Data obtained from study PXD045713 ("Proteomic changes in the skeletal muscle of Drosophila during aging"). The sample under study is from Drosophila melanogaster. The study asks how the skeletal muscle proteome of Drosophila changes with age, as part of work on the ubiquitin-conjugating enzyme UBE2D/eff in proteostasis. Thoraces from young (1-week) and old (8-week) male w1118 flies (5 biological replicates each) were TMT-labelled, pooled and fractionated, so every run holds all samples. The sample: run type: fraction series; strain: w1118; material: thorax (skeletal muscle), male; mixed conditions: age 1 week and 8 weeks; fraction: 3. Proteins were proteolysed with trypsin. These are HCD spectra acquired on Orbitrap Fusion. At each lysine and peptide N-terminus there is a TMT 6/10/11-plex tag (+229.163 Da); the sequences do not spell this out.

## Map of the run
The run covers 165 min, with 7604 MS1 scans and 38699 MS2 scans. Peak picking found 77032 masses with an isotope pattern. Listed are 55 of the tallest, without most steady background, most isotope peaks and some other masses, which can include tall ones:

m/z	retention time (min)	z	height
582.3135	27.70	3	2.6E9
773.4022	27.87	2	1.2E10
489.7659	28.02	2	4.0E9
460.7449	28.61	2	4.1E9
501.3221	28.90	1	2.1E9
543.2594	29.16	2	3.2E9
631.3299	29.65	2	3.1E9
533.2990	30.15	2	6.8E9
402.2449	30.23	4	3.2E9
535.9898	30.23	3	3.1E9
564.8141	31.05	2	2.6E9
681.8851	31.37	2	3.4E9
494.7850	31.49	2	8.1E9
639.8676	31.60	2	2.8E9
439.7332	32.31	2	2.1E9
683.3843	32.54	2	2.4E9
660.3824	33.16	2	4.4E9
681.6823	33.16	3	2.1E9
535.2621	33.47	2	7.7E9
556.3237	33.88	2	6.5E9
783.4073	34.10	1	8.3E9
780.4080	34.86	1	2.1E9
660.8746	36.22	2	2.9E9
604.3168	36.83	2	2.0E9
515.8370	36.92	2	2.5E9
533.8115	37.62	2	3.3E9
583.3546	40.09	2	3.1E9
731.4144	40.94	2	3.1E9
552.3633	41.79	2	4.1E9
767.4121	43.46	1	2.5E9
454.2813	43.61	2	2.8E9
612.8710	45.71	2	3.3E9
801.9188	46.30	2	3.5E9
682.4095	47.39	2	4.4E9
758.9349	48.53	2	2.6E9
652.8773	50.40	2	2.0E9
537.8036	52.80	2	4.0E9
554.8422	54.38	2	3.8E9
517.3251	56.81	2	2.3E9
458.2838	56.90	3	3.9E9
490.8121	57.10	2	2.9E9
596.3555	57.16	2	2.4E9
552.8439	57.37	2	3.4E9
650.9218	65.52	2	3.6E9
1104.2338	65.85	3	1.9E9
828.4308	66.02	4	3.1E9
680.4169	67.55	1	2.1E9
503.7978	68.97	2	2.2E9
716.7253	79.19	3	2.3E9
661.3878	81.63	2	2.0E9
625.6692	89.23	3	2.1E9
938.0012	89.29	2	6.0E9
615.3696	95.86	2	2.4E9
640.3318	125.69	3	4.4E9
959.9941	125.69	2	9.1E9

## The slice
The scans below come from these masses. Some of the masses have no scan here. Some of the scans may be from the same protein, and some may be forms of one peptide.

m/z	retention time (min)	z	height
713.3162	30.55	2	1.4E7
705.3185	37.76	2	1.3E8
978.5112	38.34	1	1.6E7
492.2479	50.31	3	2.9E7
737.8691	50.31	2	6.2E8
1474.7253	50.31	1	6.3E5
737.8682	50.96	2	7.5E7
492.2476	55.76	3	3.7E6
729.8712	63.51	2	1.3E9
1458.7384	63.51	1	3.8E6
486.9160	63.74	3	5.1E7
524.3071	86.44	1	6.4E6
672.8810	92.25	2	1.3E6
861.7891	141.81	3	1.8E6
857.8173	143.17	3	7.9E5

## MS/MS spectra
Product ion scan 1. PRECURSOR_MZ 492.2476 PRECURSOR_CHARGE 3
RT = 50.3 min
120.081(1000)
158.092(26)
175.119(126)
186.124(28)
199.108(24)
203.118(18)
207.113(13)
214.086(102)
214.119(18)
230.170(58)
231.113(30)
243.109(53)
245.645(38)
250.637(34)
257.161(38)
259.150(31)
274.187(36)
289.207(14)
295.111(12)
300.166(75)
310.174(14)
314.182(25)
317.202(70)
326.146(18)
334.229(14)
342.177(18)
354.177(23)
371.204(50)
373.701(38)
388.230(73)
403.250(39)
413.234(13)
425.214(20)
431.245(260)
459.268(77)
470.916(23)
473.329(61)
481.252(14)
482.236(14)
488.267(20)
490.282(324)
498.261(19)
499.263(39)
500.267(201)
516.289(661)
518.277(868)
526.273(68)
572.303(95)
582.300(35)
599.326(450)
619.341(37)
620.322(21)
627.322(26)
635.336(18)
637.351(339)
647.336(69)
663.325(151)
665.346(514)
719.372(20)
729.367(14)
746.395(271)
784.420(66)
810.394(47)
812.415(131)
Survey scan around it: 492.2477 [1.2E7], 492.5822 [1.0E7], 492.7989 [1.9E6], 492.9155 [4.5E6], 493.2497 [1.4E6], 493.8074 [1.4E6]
Best hit: SNSFFM(ox)GANVR
Estimated confidence: firm
Protein: GM14349p (anon-WO0153538.36, Q9VAC1)
Annotation:
120.081: imm F
158.092: y1-NH3
175.119: y1
186.124: int(NV-CO)
214.119: int(NV)
230.170: tag ion
243.109: int(GAN)
257.161: y2-NH3
274.187: y2
289.207: a1
295.111: int(FM(ox))
317.202: b1
342.177: int(GANV)
371.204: y3-NH3
388.230: y3
403.250: a2
413.234: b2-H2O
431.245: b2
459.268: y4
470.916: prec-CH4SO³⁺
490.282: a3
499.263: y5-NH3
500.267: b3-H2O
516.289: y5
518.277: b3
599.326: y6-CH4SO
637.351: a4
647.336: b4-H2O
663.325: y6
665.346: b4
746.395: y7-CH4SO
784.420: a5
810.394: y7
812.415: b5

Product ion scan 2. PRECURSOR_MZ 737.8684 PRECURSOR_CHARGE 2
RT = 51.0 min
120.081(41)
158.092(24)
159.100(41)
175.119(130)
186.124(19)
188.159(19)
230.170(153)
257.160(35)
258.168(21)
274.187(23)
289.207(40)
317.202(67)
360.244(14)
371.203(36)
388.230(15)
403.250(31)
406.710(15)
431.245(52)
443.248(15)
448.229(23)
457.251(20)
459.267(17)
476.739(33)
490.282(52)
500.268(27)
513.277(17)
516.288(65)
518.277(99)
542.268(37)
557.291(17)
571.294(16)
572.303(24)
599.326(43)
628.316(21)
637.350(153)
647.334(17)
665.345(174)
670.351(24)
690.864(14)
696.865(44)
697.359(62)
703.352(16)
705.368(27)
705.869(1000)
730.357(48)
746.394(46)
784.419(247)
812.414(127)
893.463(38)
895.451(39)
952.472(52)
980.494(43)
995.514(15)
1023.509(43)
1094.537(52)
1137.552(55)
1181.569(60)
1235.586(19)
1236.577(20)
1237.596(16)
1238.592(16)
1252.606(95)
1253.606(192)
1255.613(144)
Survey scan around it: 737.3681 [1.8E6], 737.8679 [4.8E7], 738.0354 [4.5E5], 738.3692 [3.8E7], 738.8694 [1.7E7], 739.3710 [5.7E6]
Same neutral mass as scan 1, in a different charge state. Shared peaks include that scan's b3, b4, b5, y1, y2, y3, y4 and y5.
Best hit: SNSFFM(ox)GANVR
Estimated confidence: firm
Protein: GM14349p (anon-WO0153538.36, Q9VAC1)
Annotation:
120.081: imm F
158.092: y1-NH3
175.119: y1
230.170: tag ion
257.160: y2-NH3
274.187: y2
289.207: a1
317.202: b1
371.203: y3-NH3
388.230: y3
403.250: a2
431.245: b2
459.267: y4
490.282: a3
500.268: b3-H2O
516.288: y5
518.277: b3
599.326: y6-CH4SO
637.350: a4
647.334: b4-H2O
665.345: b4
705.869: prec-CH4SO²⁺
746.394: y7-CH4SO
784.419: a5
812.414: b5
893.463: y8-CH4SO
895.451: b6-CH4SO
952.472: b7-CH4SO
980.494: y9-CH4SO
1023.509: b8-CH4SO
1094.537: y10-CH4SO
1137.552: b9-CH4SO

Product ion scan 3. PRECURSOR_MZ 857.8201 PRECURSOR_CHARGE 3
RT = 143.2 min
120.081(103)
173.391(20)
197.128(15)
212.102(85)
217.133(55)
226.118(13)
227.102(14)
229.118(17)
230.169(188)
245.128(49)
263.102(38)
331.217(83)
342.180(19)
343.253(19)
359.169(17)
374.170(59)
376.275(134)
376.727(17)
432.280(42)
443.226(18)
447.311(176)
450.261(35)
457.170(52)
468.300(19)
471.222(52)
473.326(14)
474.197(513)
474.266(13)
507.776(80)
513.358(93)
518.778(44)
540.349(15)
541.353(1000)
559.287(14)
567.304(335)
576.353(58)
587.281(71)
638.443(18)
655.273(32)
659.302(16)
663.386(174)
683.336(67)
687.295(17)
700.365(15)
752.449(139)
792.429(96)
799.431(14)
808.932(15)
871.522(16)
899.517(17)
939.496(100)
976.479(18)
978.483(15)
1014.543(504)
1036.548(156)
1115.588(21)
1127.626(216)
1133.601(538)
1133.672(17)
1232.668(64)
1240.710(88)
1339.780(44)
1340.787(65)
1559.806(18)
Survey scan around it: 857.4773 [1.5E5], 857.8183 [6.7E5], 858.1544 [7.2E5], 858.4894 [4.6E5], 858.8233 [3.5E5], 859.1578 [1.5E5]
Best hit: TPIPNFDLLVVPPFESEAK
Estimated confidence: firm
Protein: non-specific serine/threonine protein kinase (Nak, Q9U485)
Annotation:
120.081: imm F
197.128: int(VP)
212.102: int(PN)
217.133: int(PF-CO)
229.118: int(DL)
230.169: tag ion
245.128: int(PF)
263.102: int(FD)
331.217: b1
342.180: int(PPF)
359.169: int(PNF)
374.170: int(PFE)
376.275: y1
447.311: y2
471.222: int(PPFE)
474.197: int(PNFD)
513.358: a3
518.778: y7²⁺
541.353: b3
567.304: y8²⁺
576.353: y3
587.281: int(PNFDL)
663.386: y4
687.295: int(PPFESE)
700.365: int(PNFDLL)
752.449: b5
792.429: y5
871.522: a6
899.517: b6
939.496: y6
1014.543: b7
1036.548: y7
1115.588: y8-H2O
1127.626: b8
1133.601: y8
1232.668: y9
1240.710: b9
1339.780: b10
1340.787: b10+i

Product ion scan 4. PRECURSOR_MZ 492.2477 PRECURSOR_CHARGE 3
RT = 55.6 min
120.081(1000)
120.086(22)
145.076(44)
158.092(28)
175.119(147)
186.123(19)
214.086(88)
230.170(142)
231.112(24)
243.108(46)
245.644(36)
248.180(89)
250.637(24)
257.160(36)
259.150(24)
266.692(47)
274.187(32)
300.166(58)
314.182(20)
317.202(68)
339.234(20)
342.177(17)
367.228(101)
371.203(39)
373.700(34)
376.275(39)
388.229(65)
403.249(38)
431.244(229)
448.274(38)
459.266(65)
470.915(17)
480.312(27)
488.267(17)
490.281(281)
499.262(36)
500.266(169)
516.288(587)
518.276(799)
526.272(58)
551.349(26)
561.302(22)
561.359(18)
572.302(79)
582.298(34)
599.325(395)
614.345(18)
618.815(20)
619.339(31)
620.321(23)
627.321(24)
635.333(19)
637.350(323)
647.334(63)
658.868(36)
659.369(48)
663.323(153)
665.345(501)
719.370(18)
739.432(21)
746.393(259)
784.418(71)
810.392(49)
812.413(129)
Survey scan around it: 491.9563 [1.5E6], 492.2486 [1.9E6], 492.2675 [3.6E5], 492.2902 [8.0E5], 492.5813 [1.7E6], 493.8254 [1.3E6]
The same precursor as scan 1, but 5 min later. Shared peaks include that scan's b5, y1, y2, y3, y4, y5, y6 and y7.
Best hit: SNSFFM(ox)GANVR
Estimated confidence: firm
Protein: GM14349p (anon-WO0153538.36, Q9VAC1)
Annotation:
120.081: imm F
158.092: y1-NH3
175.119: y1
230.170: tag ion
243.108: int(GAN)
257.160: y2-NH3
274.187: y2
317.202: b1
342.177: int(GANV)
371.203: y3-NH3
388.229: y3
403.249: a2
431.244: b2
459.266: y4
470.915: prec-CH4SO³⁺
490.281: a3
499.262: y5-NH3
500.266: b3-H2O
516.288: y5
518.276: b3
599.325: y6-CH4SO
637.350: a4
647.334: b4-H2O
663.323: y6
665.345: b4
746.393: y7-CH4SO
784.418: a5
810.392: y7
812.413: b5

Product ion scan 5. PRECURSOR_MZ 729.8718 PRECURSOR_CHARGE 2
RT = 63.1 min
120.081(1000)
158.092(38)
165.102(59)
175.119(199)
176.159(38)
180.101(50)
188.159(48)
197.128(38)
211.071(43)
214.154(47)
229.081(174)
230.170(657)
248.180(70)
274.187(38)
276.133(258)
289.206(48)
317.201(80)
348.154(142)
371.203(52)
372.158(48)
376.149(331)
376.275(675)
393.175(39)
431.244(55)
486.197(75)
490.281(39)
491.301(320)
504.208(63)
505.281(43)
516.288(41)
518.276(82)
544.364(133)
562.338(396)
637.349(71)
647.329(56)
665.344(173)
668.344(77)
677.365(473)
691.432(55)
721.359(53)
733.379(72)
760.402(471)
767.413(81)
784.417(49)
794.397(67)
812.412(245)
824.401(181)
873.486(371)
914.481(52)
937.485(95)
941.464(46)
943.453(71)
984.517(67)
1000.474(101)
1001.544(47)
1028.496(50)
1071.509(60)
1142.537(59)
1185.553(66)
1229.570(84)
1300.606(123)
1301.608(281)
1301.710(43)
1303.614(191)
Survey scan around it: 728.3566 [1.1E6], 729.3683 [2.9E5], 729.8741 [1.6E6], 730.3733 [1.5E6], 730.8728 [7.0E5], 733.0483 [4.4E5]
Against scan 1, the neutral mass is about 15.99 Da lighter. Recurring here: that scan's b1, b2, b3, b4, b5, y1, y2 and y5. Shifted by that mass: scan 1's y6 to 647.329, y7 to 794.397.
Best hit: SNSFFMGANVR
Estimated confidence: firm
Protein: GM14349p (anon-WO0153538.36, Q9VAC1)
Annotation:
120.081: imm F
158.092: y1-NH3
175.119: y1
230.170: tag ion
274.187: y2
289.206: a1
317.201: b1
371.203: y3-NH3
431.244: b2
490.281: a3
516.288: y5
518.276: b3
637.349: a4
647.329: y6
665.344: b4
721.359: prec-NH3²⁺
784.417: a5
794.397: y7
812.412: b5
941.464: y8
943.453: b6
1000.474: b7
1028.496: y9
1071.509: b8
1142.537: y10
1185.553: b9

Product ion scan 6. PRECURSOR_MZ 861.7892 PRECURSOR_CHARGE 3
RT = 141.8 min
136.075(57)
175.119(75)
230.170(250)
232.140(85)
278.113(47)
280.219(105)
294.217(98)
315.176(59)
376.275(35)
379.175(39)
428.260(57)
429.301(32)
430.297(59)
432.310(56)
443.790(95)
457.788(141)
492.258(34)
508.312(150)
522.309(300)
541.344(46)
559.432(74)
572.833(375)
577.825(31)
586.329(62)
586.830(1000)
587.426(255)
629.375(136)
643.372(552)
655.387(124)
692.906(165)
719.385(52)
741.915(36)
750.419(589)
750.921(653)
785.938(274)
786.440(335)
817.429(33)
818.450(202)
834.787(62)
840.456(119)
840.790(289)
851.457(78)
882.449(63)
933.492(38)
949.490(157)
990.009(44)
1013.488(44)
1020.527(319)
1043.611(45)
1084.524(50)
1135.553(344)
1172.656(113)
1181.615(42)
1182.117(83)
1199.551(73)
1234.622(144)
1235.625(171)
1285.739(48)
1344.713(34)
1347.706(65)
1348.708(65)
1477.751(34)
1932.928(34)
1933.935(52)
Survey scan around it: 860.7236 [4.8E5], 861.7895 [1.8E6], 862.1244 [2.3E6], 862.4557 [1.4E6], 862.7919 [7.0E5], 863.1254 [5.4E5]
Best hit: KPTEEELVDAMYNLLM(ox)GR
Estimated confidence: firm
Protein: GH11762p (Dmel\CG9512, Q9VY05)
Annotation:
136.075: imm Y
175.119: y1
230.170: tag ion
232.140: y2
278.113: int(YN)
294.217: b1²⁺
315.176: y3-CH4SO
379.175: y3
428.260: y4-CH4SO
457.788: b4²⁺
492.258: y4
522.309: b5²⁺
541.344: y5-CH4SO
559.432: a1
577.825: b6-H2O²⁺
586.830: b6²⁺
587.426: b1
643.372: b7²⁺
655.387: y6-CH4SO
692.906: b8²⁺
719.385: y6
750.419: b9²⁺
750.921: b9²⁺+i
785.938: b10²⁺
786.440: b10²⁺+i
818.450: y7-CH4SO
840.456: prec-CH4SO³⁺
840.790: prec-CH4SO³⁺+i
851.457: b11²⁺
882.449: y7
949.490: y8-CH4SO
990.009: b13²⁺
1013.488: y8
1020.527: y9-CH4SO
1043.611: b5
1084.524: y9
1135.553: y10-CH4SO
1172.656: b6
1199.551: y10
1234.622: y11-CH4SO
1235.625: y11-CH4SO+i
1285.739: b7
1347.706: y12-CH4SO
1348.708: y12-CH4SO+i
1932.928: y17-CH4SO
1933.935: y17-CH4SO+i

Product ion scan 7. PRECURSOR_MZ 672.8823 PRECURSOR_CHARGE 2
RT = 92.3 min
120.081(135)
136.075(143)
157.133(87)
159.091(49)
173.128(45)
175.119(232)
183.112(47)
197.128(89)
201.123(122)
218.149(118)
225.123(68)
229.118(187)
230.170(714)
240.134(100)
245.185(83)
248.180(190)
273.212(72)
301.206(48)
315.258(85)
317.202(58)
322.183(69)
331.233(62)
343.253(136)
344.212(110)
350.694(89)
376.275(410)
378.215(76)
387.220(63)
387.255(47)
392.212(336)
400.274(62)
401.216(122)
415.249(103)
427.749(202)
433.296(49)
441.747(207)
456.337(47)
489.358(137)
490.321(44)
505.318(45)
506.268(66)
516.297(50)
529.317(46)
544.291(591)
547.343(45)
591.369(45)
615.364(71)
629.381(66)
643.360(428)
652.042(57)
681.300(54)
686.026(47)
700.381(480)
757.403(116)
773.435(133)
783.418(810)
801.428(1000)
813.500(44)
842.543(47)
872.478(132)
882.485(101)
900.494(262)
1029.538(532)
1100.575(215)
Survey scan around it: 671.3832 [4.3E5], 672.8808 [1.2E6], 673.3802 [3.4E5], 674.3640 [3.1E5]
Best hit: NAEVGTVEAII
Estimated confidence: firm
Protein: Meduse (mdu, Q9VYM2)
Annotation:
173.128: int(TV-CO)
183.112: int(TV-H2O)
201.123: int(TV)
229.118: int(EV)
230.170: tag ion
245.185: y2
344.212: b1
387.255: a2
415.249: b2
516.297: a3
544.291: b3
615.364: a4
643.360: b4
700.381: b5
773.435: a6
783.418: b6-H2O
801.428: b6
882.485: b7-H2O
900.494: b7
1029.538: b8
1100.575: b9

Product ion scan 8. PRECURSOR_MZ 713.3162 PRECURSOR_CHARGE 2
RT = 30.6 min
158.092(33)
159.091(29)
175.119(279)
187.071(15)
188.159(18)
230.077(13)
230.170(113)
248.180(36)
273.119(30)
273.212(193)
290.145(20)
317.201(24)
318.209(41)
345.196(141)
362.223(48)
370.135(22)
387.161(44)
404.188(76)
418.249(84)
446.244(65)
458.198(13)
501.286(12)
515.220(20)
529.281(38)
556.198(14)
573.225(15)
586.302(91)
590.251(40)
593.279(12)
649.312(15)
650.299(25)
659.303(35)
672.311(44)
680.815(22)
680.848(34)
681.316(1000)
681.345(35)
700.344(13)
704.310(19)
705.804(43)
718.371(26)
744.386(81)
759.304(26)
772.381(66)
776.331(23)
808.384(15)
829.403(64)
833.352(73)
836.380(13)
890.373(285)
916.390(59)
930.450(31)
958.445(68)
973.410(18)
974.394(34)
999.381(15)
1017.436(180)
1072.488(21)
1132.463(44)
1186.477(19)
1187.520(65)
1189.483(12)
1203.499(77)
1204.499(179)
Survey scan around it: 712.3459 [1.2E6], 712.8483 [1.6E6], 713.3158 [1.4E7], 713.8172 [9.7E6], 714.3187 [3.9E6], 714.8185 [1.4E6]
Best hit: DTM(ox)GWGENDR
Estimated confidence: firm
Protein: Serine/threonine-protein phosphatase alpha-2 isoform (Pp1-87B, P12982) (or a close relative)
Annotation:
158.092: y1-NH3
159.091: imm W
175.119: y1
230.170: tag ion
273.119: y2-NH3
290.145: y2
317.201: a1
345.196: b1
387.161: y3-NH3
404.188: y3
418.249: a2
446.244: b2
515.220: y4-H2O
529.281: b3-CH4SO
573.225: y5-NH3
586.302: b4-CH4SO
590.251: y5
593.279: b3
650.299: b4
681.316: prec-CH4SO²⁺
704.310: prec-H2O²⁺
759.304: y6-NH3
772.381: b5-CH4SO
776.331: y6
808.384: a5
829.403: b6-CH4SO
833.352: y7
836.380: b5
916.390: y8-CH4SO
958.445: b7-CH4SO
1017.436: y9-CH4SO
1072.488: b8-CH4SO
1187.520: b9-CH4SO

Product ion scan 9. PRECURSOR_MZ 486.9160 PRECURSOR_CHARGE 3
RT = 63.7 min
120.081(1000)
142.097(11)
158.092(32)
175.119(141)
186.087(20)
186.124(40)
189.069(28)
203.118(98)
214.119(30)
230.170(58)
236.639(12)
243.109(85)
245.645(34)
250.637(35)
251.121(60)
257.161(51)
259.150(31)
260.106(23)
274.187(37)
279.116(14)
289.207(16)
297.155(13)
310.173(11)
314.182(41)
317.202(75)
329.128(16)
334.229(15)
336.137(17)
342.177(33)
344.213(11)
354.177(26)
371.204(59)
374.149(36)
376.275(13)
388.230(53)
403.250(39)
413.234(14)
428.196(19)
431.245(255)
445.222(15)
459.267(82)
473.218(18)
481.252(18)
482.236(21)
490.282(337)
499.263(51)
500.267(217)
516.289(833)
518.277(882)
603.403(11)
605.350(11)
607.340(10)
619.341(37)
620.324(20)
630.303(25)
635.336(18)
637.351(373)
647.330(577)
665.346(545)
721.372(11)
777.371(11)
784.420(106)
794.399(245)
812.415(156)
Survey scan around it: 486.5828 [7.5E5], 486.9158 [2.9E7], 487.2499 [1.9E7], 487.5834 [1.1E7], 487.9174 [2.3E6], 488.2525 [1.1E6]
The same neutral mass as scan 5, in a different charge state. Shared peaks include that scan's b3, b4, b5, y1, y2, y5, y6 and y7.
Best hit: SNSFFMGANVR
Estimated confidence: firm
Protein: GM14349p (anon-WO0153538.36, Q9VAC1)
Annotation:
120.081: imm F
158.092: y1-NH3
175.119: y1
186.087: int(AN)
186.124: int(NV-CO)
189.069: int(MG)
214.119: int(NV)
230.170: tag ion
243.109: int(GAN)
251.121: int(FM-CO)
257.161: y2-NH3
260.106: int(MGA)
274.187: y2
279.116: int(FM)
289.207: a1
317.202: b1
336.137: int(FMG)
342.177: int(GANV)
371.204: y3-NH3
374.149: int(MGAN)
388.230: y3
403.250: a2
413.234: b2-H2O
431.245: b2
459.267: y4
490.282: a3
499.263: y5-NH3
500.267: b3-H2O
516.289: y5
518.277: b3
630.303: y6-NH3
637.351: a4
647.330: y6
665.346: b4
777.371: y7-NH3
784.420: a5
794.399: y7
812.415: b5

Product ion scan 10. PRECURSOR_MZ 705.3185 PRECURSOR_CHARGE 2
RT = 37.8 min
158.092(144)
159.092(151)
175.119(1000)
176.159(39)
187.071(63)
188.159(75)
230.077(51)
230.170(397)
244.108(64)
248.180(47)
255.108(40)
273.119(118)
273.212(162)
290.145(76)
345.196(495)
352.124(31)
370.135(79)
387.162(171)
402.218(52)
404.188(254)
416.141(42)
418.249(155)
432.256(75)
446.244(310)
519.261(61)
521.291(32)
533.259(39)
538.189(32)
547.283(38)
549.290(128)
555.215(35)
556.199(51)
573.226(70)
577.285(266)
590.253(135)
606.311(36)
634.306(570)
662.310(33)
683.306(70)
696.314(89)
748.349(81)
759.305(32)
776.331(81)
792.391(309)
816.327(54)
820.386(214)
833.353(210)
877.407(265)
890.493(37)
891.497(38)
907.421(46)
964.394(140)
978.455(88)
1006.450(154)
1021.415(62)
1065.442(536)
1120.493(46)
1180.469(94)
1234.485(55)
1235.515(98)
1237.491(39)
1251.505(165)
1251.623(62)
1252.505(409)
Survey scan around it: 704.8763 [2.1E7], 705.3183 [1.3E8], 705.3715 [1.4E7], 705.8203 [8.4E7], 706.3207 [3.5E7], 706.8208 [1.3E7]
Against scan 8, this peptide measures about 16.00 Da lighter. Shared peaks include scan 8's b1, b2, y1, y2, y3, y5, y6 and y7. Moved by the same mass: that scan's b3 to 577.285, b4 to 634.306, b5 to 820.386.
Best hit: DTMGWGENDR
Estimated confidence: firm
Protein: Serine/threonine-protein phosphatase alpha-2 isoform (Pp1-87B, P12982) (or a close relative)
Annotation:
158.092: y1-NH3
159.092: imm W
175.119: y1
187.071: int(GE)
230.077: int(ND)
230.170: tag ion
244.108: int(GW)
273.119: y2-NH3
290.145: y2
345.196: b1
387.162: y3-NH3
404.188: y3
416.141: int(GEND)
418.249: a2
446.244: b2
549.290: a3
573.226: y5-NH3
577.285: b3
590.253: y5
606.311: a4
634.306: b4
696.314: prec-H2O²⁺
759.305: y6-NH3
776.331: y6
792.391: a5
816.327: y7-NH3
820.386: b5
833.353: y7
877.407: b6
964.394: y8
978.455: a7
1006.450: b7
1065.442: y9
1120.493: b8
1235.515: b9

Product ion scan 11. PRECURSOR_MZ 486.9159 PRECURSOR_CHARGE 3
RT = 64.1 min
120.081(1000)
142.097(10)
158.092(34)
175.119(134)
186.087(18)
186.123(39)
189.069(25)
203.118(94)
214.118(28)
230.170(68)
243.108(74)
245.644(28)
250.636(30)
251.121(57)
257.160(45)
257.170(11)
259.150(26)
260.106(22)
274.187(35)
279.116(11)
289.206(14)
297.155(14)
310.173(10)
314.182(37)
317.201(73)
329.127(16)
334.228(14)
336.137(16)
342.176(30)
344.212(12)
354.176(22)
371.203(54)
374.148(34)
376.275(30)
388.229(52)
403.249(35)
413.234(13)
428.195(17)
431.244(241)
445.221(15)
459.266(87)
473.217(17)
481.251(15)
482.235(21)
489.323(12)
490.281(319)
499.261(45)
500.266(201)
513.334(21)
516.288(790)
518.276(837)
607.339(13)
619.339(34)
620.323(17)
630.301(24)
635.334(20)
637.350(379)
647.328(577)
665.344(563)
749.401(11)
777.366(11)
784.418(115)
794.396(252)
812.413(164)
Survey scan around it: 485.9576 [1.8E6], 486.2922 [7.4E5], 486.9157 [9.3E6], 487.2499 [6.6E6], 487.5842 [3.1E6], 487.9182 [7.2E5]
Same precursor as scan 9 and at about the same time. Recurring here: scan 9's b5, y1, y2, y3, y4, y5, y6 and y7.
Best hit: SNSFFMGANVR
Estimated confidence: firm
Protein: GM14349p (anon-WO0153538.36, Q9VAC1)
Annotation:
120.081: imm F
158.092: y1-NH3
175.119: y1
186.087: int(AN)
186.123: int(NV-CO)
189.069: int(MG)
214.118: int(NV)
230.170: tag ion
243.108: int(GAN)
251.121: int(FM-CO)
257.160: y2-NH3
260.106: int(MGA)
274.187: y2
279.116: int(FM)
289.206: a1
317.201: b1
336.137: int(FMG)
342.176: int(GANV)
371.203: y3-NH3
374.148: int(MGAN)
388.229: y3
403.249: a2
413.234: b2-H2O
431.244: b2
459.266: y4
490.281: a3
499.261: y5-NH3
500.266: b3-H2O
516.288: y5
518.276: b3
630.301: y6-NH3
637.350: a4
647.328: y6
665.344: b4
777.366: y7-NH3
784.418: a5
794.396: y7
812.413: b5

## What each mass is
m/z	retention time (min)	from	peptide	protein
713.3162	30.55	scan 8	DTM(ox)GWGENDR	Pp1-87B (or a close relative)
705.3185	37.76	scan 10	DTMGWGENDR	Pp1-87B (or a close relative)
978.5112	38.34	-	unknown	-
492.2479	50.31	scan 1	SNSFFM(ox)GANVR	GM14349p (Q9VAC1)
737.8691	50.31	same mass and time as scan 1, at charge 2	SNSFFM(ox)GANVR	GM14349p (Q9VAC1)
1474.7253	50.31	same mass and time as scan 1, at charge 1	SNSFFM(ox)GANVR	GM14349p (Q9VAC1)
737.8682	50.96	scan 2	SNSFFM(ox)GANVR	GM14349p (Q9VAC1)
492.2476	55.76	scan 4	SNSFFM(ox)GANVR	GM14349p (Q9VAC1)
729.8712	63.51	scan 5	SNSFFMGANVR	GM14349p (Q9VAC1)
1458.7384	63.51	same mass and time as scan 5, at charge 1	SNSFFMGANVR	GM14349p (Q9VAC1)
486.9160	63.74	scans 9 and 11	SNSFFMGANVR	GM14349p (Q9VAC1)
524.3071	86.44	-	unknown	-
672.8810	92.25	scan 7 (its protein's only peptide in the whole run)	NAEVGTVEAII	mdu (rests on one peptide)
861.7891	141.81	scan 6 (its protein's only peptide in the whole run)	KPTEEELVDAMYNLLM(ox)GR	GH11762p (Q9VY05) (rests on one peptide)
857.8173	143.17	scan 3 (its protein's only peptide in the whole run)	TPIPNFDLLVVPPFESEAK	Nak (rests on one peptide)